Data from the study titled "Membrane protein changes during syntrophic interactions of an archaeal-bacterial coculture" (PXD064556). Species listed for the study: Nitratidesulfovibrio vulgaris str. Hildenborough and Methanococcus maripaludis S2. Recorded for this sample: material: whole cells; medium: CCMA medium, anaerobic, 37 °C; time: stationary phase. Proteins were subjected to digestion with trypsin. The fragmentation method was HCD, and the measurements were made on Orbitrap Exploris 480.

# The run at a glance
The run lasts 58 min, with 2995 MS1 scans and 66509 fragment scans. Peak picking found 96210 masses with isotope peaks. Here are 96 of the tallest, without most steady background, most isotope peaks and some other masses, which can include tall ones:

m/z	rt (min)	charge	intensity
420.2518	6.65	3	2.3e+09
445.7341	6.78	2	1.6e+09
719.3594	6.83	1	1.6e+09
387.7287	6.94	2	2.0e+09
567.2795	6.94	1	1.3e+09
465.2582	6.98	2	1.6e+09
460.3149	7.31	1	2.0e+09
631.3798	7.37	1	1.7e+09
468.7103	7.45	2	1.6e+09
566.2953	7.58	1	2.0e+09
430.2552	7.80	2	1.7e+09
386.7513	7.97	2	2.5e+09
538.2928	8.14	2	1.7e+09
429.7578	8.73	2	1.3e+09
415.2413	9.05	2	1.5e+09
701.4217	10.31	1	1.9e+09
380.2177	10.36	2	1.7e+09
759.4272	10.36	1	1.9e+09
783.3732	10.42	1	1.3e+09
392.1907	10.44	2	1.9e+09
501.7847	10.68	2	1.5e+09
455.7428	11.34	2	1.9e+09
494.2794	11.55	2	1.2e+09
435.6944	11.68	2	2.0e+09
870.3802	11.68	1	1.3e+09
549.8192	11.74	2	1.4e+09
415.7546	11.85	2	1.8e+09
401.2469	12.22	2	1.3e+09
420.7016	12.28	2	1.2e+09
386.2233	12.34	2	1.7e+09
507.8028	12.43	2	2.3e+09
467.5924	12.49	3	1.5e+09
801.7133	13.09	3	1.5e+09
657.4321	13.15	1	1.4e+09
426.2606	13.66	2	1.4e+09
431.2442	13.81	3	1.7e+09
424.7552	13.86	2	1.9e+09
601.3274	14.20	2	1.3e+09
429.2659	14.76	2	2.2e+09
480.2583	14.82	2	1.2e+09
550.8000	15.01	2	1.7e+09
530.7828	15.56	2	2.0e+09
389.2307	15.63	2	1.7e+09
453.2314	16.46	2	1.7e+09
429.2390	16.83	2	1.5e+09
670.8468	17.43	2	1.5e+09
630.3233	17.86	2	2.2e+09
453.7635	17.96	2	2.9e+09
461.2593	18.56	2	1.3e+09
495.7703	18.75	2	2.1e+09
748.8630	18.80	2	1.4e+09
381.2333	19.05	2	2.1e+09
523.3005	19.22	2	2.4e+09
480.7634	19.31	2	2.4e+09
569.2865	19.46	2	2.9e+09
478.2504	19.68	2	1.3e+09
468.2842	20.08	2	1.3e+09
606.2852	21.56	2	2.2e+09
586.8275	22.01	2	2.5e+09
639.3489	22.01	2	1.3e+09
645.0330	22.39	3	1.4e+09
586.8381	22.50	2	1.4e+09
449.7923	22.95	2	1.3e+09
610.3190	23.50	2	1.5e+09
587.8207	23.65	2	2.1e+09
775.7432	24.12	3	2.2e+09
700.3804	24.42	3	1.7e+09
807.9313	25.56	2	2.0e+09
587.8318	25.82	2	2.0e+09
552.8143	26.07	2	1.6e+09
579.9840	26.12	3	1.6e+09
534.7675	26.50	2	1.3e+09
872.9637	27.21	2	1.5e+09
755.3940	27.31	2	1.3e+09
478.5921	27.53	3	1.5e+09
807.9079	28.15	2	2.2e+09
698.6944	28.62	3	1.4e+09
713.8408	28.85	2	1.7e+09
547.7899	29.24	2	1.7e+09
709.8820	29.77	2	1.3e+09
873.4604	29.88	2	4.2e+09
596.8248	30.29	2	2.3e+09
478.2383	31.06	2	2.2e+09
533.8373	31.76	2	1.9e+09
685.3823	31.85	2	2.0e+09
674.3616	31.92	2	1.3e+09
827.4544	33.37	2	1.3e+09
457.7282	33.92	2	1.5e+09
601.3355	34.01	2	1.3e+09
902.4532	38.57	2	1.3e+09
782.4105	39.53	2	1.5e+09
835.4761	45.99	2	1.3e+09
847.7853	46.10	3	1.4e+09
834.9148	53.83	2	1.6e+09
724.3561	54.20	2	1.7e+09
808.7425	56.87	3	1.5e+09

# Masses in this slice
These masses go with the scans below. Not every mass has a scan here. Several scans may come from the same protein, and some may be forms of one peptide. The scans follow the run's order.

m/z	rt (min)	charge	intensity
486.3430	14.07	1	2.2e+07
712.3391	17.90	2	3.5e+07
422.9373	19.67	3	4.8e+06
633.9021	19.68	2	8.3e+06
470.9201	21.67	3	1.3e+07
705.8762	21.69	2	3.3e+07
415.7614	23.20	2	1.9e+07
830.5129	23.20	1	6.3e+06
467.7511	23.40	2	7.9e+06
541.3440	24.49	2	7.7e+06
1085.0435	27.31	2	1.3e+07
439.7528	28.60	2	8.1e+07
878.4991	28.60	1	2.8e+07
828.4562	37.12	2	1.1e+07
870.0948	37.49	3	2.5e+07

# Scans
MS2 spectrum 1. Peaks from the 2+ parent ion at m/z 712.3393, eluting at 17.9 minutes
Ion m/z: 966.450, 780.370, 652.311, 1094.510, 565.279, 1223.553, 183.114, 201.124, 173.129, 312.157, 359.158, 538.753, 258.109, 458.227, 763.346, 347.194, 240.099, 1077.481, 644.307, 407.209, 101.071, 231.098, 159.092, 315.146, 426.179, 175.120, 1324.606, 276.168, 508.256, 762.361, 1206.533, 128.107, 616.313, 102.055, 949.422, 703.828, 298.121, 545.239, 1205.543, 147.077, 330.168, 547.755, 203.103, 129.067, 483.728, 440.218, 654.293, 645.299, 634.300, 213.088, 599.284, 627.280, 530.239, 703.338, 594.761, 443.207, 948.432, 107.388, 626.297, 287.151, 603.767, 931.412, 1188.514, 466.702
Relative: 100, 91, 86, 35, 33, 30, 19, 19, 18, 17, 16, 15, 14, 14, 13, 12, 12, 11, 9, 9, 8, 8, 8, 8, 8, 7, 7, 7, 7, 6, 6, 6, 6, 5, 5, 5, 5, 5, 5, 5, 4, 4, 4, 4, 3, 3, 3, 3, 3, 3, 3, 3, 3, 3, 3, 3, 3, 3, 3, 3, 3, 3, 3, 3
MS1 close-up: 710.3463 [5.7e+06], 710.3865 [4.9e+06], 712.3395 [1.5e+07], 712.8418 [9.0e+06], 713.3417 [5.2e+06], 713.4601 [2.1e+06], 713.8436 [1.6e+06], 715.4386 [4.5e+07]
Peak labels:
175.120: y1 +R
276.168: y2 +T
407.209: y3 +M
508.256: y4 +T
565.279: y5 +G
652.311: y6 +S
780.370: y7 +Q
966.450: y8 +W
483.728: y8^2+
1094.510: y9 +Q
547.755: y9^2+
1223.553: y10 +E
1324.606: y11 +T
201.124: b2 +VT
330.168: b3 +E
458.227: b4 +Q
644.307: b5 +W
634.300: y6-H2O
762.361: y7-H2O
763.346: y7-NH3
948.432: y8-H2O
949.422: y8-NH3
1077.481: y9-NH3
538.753: y9-H2O^2+
1205.543: y10-H2O
1206.533: y10-NH3
603.767: y10-NH3^2+
654.293: y11-NH3^2+
183.114: b2-H2O
312.157: b3-H2O
440.218: b4-H2O
626.297: b5-H2O
627.280: b5-NH3
173.129: a2
616.313: a5
703.338: parent-H2O^2+
703.828: parent-NH3^2+
203.103: int. TE-CO
213.088: int. TE-H2O
231.098: int. TE
240.099: int. EQ-H2O
258.109: int. EQ
287.151: int. QW-CO
315.146: int. QW
359.158: int. TEQ
443.207: int. QWQ
530.239: int. QWQS
545.239: int. TEQW
101.071: imm(Q)
102.055: imm(E)
159.092: imm(W)
First choice: VTEQWQSGTMTR
Conf.: 99%

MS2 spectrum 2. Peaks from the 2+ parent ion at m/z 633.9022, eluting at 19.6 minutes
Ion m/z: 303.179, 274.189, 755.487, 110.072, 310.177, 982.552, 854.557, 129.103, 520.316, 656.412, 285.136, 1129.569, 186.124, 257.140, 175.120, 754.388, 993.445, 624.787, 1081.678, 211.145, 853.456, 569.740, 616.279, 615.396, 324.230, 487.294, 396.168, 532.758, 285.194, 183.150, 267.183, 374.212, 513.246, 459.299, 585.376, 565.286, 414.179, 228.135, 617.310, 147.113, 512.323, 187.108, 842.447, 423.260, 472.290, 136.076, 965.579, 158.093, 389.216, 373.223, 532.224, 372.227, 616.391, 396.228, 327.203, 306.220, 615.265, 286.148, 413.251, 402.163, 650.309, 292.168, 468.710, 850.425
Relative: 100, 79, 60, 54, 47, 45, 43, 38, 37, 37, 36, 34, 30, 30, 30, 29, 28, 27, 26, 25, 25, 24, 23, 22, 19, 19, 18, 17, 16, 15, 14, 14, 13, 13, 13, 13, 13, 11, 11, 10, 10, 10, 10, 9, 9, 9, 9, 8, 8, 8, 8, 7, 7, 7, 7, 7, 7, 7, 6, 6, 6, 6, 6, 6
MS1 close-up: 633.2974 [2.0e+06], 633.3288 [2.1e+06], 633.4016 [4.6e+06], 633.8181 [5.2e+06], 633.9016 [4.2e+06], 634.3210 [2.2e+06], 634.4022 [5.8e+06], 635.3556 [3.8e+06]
Peak labels:
175.120: y1 +R
373.223: y3 +TP
472.290: y4 +V
585.376: y5 +I
656.412: y6 +A
755.487: y7 +V
854.557: y8 +V
1081.678: y10 +VQ
186.124: b2 +GK
285.194: b3 +V
413.251: b4 +Q
512.323: b5 +V
158.093: y1-NH3
965.579: y9-NH3
267.183: b3-H2O
396.228: b4-NH3
327.203: int. VQV
First choice: GKVQVVAIVTPR
Conf.: 99%
Likely co-fragmented peptide: HFEVHLDDVR [z=2] - y2 274.189, b2 285.136, y3 389.216, b3 414.179, b4 513.246, b5 650.309, y6 754.388, y7 853.456, b8 993.445, y9 1129.569

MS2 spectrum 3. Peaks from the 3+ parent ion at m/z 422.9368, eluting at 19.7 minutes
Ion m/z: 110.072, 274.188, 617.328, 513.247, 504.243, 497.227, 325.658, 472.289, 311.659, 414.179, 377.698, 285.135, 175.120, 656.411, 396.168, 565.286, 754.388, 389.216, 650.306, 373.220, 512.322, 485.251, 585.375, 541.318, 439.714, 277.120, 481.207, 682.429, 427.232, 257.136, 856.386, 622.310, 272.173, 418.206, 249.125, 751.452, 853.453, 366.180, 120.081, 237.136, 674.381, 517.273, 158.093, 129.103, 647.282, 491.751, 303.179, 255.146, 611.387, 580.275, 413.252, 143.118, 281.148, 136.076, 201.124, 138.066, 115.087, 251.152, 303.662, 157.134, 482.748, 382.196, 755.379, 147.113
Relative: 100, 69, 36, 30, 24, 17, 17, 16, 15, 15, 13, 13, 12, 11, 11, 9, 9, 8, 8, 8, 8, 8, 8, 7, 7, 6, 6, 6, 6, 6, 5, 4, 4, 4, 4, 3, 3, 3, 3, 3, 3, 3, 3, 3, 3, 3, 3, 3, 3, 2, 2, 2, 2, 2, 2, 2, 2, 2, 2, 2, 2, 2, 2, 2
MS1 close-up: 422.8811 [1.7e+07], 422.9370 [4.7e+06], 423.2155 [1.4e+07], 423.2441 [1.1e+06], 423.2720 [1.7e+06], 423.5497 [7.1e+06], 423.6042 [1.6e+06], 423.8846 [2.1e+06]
Same neutral mass as scan 2, in a different charge state and at about the same time. Shared peaks include scan 2's b4, b5, y1, y3, y4, y5 and y6.
Peak labels:
175.120: y1 +R
272.173: y2 +P
373.220: y3 +T
472.289: y4 +V
585.375: y5 +I
656.411: y6 +A
413.252: b4
512.322: b5 +V
611.387: b6 +V
682.429: b7 +A
158.093: y1-NH3
255.146: y2-NH3
First choice: GKVQVVAIVTPR
Conf.: 90%
Likely co-fragmented peptide: HFEVHLDDVR [z=3] - y2 274.188, b2 285.135, y3 389.216, b3 414.179, y4 504.243, b4 513.247, y5 617.328, b5 650.306, y6 754.388, y7 853.453

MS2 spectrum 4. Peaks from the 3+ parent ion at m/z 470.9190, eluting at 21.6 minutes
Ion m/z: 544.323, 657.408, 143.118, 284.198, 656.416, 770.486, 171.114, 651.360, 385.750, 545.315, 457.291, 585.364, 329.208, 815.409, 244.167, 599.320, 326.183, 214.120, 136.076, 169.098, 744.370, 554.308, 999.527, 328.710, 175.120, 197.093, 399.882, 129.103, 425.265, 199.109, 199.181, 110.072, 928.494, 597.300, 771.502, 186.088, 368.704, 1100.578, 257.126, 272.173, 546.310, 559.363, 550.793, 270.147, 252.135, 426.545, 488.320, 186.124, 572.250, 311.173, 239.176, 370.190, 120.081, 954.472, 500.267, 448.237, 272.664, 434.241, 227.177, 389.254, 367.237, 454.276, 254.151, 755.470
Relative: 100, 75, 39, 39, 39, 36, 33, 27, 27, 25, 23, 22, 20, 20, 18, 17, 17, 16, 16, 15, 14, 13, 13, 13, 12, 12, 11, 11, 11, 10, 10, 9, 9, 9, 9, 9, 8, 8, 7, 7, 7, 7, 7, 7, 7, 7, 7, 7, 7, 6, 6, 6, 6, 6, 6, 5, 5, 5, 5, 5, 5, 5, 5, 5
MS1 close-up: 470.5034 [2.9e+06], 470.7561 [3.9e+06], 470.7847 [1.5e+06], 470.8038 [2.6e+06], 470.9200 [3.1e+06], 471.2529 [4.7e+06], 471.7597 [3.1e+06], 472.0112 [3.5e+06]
Peak labels:
244.167: y2 +PK
597.300: y5 +SHE
744.370: y6 +F
815.409: y7 +A
928.494: y8 +L
999.527: y9 +A
500.267: y9^2+
1100.578: y10 +T
550.793: y10^2+
599.320: y11^2+ +P
399.882: y11^3+
214.120: b2 +VN
311.173: b3 +P
129.103: y1-H2O
197.093: b2-NH3
186.124: a2
110.072: imm(H)
120.081: imm(F)
First choice: VNPTALAFSHEPK
Conf.: 99%

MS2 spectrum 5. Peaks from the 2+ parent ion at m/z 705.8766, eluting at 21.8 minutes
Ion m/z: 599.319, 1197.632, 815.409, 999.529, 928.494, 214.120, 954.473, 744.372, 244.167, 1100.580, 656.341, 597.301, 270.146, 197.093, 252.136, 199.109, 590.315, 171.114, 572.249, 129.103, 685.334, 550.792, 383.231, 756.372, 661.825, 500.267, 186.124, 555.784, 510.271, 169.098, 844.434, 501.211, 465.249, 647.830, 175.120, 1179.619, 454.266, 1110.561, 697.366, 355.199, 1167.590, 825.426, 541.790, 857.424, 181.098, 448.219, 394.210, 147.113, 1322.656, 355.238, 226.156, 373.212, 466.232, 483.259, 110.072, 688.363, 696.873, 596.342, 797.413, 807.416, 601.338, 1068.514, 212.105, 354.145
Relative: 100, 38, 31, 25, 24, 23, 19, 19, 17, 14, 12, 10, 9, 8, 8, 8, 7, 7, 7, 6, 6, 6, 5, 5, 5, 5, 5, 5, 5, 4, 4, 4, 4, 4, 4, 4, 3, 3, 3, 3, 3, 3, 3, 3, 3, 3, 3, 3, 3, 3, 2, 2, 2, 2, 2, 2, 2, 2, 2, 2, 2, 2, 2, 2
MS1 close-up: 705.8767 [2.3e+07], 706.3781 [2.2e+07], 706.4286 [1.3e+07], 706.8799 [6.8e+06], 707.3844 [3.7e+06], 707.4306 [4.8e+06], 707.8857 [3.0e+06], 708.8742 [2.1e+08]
Same neutral mass as scan 4, in a different charge state and at about the same time. The peaks in common include scan 4's y6, y7, y8, y9, y9^2+, y10, y10^2+ and y11^2+.
Peak labels:
147.113: y1 +K
244.167: y2 +P
373.212: y3 +E
510.271: y4 +H
597.301: y5 +S
744.372: y6 +F
815.409: y7 +A
928.494: y8 +L
999.529: y9 +A
500.267: y9^2+
1100.580: y10 +T
550.792: y10^2+
1197.632: y11 +P
599.319: y11^2+
656.341: y12^2+ +N
214.120: b2 +VN
483.259: b5 +PTA
596.342: b6 +L
1167.590: b11
129.103: y1-H2O
226.156: y2-H2O
355.199: y3-H2O
541.790: y10-H2O^2+
1179.619: y11-H2O
590.315: y11-H2O^2+
647.830: y12-NH3^2+
197.093: b2-NH3
394.210: b4-H2O
465.249: b5-H2O
466.232: b5-NH3
186.124: a2
696.873: parent-H2O^2+
697.366: parent-NH3^2+
171.114: int. PT-CO
181.098: int. PT-H2O
199.109: int. PT
212.105: int. NP
252.136: int. PTA-H2O
270.146: int. PTA
354.145: int. SHE
383.231: int. PTAL
454.266: int. PTALA
501.211: int. FSHE
601.338: int. PTALAF
110.072: imm(H)
First choice: VNPTALAFSHEPK
Conf.: 99%

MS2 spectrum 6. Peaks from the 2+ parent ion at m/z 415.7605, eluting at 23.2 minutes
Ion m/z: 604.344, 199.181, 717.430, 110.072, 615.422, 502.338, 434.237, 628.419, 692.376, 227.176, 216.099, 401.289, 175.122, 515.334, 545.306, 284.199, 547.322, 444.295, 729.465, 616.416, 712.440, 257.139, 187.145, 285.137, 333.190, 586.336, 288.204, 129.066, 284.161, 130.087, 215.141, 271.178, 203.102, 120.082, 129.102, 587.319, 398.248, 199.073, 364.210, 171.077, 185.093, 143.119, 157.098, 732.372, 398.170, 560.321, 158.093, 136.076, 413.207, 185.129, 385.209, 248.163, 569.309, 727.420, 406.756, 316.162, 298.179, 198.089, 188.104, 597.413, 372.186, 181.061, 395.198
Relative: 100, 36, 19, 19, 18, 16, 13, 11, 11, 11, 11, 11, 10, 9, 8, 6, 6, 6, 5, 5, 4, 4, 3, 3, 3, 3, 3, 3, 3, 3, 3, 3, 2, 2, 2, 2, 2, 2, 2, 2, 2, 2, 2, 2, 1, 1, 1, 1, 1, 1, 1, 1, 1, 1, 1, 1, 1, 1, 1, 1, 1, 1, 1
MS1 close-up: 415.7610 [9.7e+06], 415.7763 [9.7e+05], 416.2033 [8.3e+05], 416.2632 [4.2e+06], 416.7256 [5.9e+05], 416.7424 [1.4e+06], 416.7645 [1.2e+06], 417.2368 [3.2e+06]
Peak labels:
175.122: y1 +R
288.204: y2 +L
401.289: y3 +L
502.338: y4 +T
615.422: y5 +L
729.465: y6 +N
216.099: b2 +TN
158.093: y1-NH3
271.178: y2-NH3
597.413: y5-H2O
712.440: y6-NH3
198.089: b2-H2O
199.073: b2-NH3
413.207: b4-NH3
188.104: a2
406.756: parent-H2O^2+
First choice: TNLTLLR
Conf.: 99%
Likely co-fragmented peptide: LLGLTGTR [z=2] - b2 227.176, b3 284.199, y3 333.190, y4 434.237, y5 547.322, y6 604.344, y7 717.430

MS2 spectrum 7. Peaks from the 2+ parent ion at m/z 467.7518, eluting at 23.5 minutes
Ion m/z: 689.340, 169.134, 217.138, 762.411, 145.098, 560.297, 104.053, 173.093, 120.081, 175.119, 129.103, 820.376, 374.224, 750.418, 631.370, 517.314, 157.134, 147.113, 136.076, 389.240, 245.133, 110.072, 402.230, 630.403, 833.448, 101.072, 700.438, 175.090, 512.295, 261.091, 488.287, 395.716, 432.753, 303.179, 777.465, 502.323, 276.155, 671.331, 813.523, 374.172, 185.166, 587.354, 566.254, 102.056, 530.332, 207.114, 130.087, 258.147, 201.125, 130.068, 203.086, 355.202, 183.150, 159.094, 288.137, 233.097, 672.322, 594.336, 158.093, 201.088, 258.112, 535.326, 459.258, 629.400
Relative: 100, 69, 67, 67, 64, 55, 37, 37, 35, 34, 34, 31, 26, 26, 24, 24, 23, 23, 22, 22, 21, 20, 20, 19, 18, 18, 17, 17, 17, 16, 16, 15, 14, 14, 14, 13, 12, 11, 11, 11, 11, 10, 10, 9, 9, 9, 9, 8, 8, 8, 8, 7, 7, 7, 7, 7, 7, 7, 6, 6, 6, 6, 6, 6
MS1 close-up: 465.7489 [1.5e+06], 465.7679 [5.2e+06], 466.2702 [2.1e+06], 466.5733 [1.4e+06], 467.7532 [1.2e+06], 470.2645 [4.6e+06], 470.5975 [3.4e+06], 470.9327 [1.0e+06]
Peak labels:
147.113: y1 +K
276.155: y2 +E
389.240: y3 +L
502.323: y4 +L
631.370: y5 +E
762.411: y6 +M
833.448: y7 +A
173.093: b2 +TA
129.103: y1-H2O
130.087: y1-NH3
258.147: y2-H2O
145.098: a2
102.056: imm(E)
104.053: imm(M)
First choice: TAMELLEK
Conf.: 99%
Likely co-fragmented peptide: LMEWAGAR [z=2] - y1 175.119, b2 245.133, y3 303.179, y5 560.297, y6 689.340, y7 820.376

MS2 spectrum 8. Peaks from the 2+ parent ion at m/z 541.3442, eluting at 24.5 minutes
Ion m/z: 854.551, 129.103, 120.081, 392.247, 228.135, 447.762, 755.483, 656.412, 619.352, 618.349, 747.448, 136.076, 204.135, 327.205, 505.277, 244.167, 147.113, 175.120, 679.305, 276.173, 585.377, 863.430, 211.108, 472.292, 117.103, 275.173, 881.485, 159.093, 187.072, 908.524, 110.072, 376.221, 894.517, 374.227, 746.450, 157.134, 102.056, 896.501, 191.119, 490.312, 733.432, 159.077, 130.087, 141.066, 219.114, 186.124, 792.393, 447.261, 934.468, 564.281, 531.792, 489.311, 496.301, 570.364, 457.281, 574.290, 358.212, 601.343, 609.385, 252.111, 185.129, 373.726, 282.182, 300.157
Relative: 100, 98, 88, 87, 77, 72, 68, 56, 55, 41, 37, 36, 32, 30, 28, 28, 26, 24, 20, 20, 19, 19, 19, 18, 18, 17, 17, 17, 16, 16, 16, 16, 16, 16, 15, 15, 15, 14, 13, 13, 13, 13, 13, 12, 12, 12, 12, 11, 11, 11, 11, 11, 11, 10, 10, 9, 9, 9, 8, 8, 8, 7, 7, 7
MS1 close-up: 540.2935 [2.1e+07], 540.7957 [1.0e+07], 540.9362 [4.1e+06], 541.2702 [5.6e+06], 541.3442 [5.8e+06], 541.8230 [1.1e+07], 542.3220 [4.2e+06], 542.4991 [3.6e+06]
Compared with scan 3, this peptide measures about 185.11 Da lighter. The peaks in common include that scan's y1, y4, y5 and y6. Moved by the same mass: that scan's b4 to 228.135 (b2 here), b5 to 327.205 (b3 here).
Peak labels:
175.120: y1 +R
472.292: y4 +VTP
585.377: y5 +I
656.412: y6 +A
755.483: y7 +V
854.551: y8 +V
228.135: b2 +VQ
327.205: b3 +V
211.108: b2-NH3
First choice: VQVVAIVTPR
Conf.: 99%
Likely co-fragmented peptide: FAALDEYPR [z=2] - b2 219.114, y4 564.281, y5 679.305, y6 792.393, y7 863.430, y8 934.468

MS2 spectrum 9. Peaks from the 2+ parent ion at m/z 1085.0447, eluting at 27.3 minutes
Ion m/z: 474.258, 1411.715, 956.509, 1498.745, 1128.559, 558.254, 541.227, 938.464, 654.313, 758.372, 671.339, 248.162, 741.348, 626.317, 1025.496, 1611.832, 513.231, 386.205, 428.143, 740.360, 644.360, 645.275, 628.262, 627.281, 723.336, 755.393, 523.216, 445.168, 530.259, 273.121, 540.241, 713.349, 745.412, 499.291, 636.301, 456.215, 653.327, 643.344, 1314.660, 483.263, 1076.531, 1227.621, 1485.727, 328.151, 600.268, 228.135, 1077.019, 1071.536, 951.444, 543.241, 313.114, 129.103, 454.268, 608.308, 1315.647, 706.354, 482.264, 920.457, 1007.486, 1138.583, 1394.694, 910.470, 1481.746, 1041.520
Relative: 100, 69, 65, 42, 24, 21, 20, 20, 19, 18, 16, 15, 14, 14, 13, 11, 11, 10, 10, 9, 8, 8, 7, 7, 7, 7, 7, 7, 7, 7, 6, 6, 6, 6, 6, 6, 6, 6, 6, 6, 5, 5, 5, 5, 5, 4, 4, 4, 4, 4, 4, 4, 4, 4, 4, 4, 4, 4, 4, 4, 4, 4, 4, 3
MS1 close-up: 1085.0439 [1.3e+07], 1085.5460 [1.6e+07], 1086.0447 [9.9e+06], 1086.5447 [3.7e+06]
Peak labels:
248.162: y2 +TK
474.258: y4 +PE
644.360: y6 +GI
745.412: y7 +T
956.509: y9 +PN
1071.536: y10 +D
1128.559: y11 +G
1227.621: y12 +V
1314.660: y13 +S
1411.715: y14 +P
706.354: y14^2+
1498.745: y15 +S
1611.832: y16 +L
445.168: b5
558.254: b6 +L
671.339: b7 +L
758.372: b8 +S
1041.520: b11 +PSV
129.103: y1-H2O
1394.694: y14-NH3
313.114: b4-H2O
428.143: b5-NH3
540.241: b6-H2O
541.227: b6-NH3
653.327: b7-H2O
654.313: b7-NH3
740.360: b8-H2O
741.348: b8-NH3
530.259: a6
643.344: a7
1076.531: parent-NH3^2+
228.135: int. NL
273.121: int. SAN
328.151: int. PET
386.205: int. SANL
First choice: GDSANLLSPSVGDPNTGIPETK
Conf.: 99%

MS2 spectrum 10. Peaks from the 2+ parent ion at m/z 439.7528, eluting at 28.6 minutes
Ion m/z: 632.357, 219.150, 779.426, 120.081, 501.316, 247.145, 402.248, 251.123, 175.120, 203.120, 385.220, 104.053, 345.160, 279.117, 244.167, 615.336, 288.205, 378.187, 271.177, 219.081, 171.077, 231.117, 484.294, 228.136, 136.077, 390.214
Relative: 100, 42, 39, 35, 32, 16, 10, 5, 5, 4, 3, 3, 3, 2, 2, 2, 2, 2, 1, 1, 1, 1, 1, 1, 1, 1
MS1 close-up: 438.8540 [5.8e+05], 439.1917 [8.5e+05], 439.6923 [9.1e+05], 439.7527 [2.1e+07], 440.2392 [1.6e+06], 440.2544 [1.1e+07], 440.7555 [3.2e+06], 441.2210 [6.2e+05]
Peak labels:
175.120: y1 +R
288.205: y2 +L
402.248: y3 +N
501.316: y4 +V
632.357: y5 +M
779.426: y6 +F
390.214: y6^2+
247.145: b2 +VF
378.187: b3 +M
271.177: y2-NH3
385.220: y3-NH3
484.294: y4-NH3
615.336: y5-NH3
219.150: a2
203.120: int. MV-CO
228.136: int. NL
231.117: int. MV
251.123: int. FM-CO
279.117: int. FM
345.160: int. MVN
104.053: imm(M)
120.081: imm(F)
First choice: VFMVNLR
Conf.: 99%

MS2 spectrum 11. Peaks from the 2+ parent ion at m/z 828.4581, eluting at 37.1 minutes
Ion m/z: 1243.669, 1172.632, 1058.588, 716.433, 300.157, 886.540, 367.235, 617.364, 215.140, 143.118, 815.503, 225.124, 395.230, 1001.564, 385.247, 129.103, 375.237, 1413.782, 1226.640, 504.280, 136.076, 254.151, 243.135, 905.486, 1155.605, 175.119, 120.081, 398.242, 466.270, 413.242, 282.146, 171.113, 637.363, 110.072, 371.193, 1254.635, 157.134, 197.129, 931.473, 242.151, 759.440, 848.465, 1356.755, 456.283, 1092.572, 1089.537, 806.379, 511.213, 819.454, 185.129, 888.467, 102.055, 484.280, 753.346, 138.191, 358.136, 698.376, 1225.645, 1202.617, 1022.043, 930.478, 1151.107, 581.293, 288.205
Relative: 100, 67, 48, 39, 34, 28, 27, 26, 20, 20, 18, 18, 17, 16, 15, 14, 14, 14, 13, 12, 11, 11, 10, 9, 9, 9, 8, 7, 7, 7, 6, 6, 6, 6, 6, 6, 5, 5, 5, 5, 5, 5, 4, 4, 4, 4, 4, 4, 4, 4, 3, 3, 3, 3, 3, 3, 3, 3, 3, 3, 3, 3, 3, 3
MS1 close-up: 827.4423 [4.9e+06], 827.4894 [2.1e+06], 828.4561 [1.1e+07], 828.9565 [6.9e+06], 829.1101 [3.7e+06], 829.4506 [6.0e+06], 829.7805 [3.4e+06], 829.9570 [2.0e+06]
Peak labels:
175.119: y1 +R
288.205: y2 +L
375.237: y3 +S
504.280: y4 +E
617.364: y5 +L
716.433: y6 +V
815.503: y7 +V
886.540: y8 +A
1001.564: y9 +D
1058.588: y10 +G
1172.632: y11 +N
1243.669: y12 +A
1356.755: y13 +I
1413.782: y14 +G
243.135: b2 +EL
300.157: b3 +G
413.242: b4 +I
484.280: b5 +A
1155.605: y11-NH3
1226.640: y12-NH3
225.124: b2-H2O
282.146: b3-H2O
395.230: b4-H2O
466.270: b5-H2O
581.293: b6-NH3
753.346: b8-NH3
102.055: a1
215.140: a2
385.247: a4
456.283: a5
819.454: parent-H2O^2+
143.118: int. LG-CO
157.134: int. IA-CO
171.113: int. LG
185.129: int. IA
242.151: int. GIA
358.136: int. ANGD
First choice: ELGIANGDAVVLESLR
Conf.: 99%
Likely co-fragmented peptide: MVEEIKPDFIVYIGPNPAAPGPK [z=3] - y4 398.242, y9 848.465, y10 905.486, b9 1089.537, b10 1202.617

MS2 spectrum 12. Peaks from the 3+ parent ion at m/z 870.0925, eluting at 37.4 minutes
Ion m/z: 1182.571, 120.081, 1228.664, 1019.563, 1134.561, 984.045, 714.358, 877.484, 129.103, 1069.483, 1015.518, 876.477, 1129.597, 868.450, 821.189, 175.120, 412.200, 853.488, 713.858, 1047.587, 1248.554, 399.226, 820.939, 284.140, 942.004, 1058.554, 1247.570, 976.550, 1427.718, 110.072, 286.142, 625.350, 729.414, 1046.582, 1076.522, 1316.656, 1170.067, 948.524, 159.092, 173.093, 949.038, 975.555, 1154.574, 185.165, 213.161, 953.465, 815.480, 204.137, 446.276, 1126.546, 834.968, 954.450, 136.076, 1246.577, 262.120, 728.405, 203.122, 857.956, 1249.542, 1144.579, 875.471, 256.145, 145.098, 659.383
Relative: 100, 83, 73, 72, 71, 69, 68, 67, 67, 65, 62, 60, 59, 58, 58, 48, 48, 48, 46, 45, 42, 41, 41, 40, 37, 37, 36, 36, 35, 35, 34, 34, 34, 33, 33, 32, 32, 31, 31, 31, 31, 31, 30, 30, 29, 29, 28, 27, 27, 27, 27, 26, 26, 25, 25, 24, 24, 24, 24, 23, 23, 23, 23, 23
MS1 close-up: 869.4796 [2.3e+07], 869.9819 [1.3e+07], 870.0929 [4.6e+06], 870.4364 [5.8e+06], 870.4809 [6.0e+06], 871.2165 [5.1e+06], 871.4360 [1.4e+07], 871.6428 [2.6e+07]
Peak labels:
204.137: y2 +GK
625.350: y6
868.450: y8 +GW
1015.518: y9 +F
713.858: y12^2+ +PWQ
1069.483: b10
1182.571: b11 +I
129.103: y1-H2O
1126.546: y10-NH3
203.122: a2
1154.574: a11
286.142: int. GEV
399.226: int. EVGI
412.200: int. PWQ
110.072: imm(H)
120.081: imm(F)
159.092: imm(W)
714.358: y12^2+ 13C
First choice: VMGEVMHEVGIPWQFGWGQHVGK
Conf.: 90%

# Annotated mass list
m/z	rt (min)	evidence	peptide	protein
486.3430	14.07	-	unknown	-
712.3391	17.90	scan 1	VTEQWQSGTMTR	fdnG-2
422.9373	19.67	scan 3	GKVQVVAIVTPR	fdnG-2
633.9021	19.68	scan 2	GKVQVVAIVTPR	fdnG-2
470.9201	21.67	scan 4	VNPTALAFSHEPK	fdnG-2
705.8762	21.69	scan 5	VNPTALAFSHEPK	fdnG-2
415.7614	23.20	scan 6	TNLTLLR	Amino acid ABC transporter, ATP-binding protein (Q72E26)
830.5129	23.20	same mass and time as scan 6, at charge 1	TNLTLLR	Amino acid ABC transporter, ATP-binding protein (Q72E26)
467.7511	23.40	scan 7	TAMELLEK	Amino acid ABC transporter, ATP-binding protein (Q72E26)
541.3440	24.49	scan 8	VQVVAIVTPR	fdnG-2
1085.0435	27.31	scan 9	GDSANLLSPSVGDPNTGIPETK	fdnG-2
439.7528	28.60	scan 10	VFMVNLR	fdnG-2
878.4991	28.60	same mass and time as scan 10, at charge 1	VFMVNLR	fdnG-2
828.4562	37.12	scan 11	ELGIANGDAVVLESLR	fdnG-2
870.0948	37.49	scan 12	VMGEVMHEVGIPWQFGWGQHVGK	fdnG-2

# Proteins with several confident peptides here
- Scans 1, 2, 3, 4, 5, 8, 9, 10, 11 and 12: 8 peptides of Formate dehydrogenase, alpha subunit, selenocysteine-containing (fdnG-2, Q728X0, Nitratidesulfovibrio vulgaris). These scans cover residues 855-867, 883-894, 917-944 and 950-1001 of its 1003 residues.
- Scans 6 and 7: 2 peptides of Amino acid ABC transporter, ATP-binding protein (DVU_0753, Q72E26, Nitratidesulfovibrio vulgaris). These scans cover residues 71-77 and 117-124 of its 243 residues.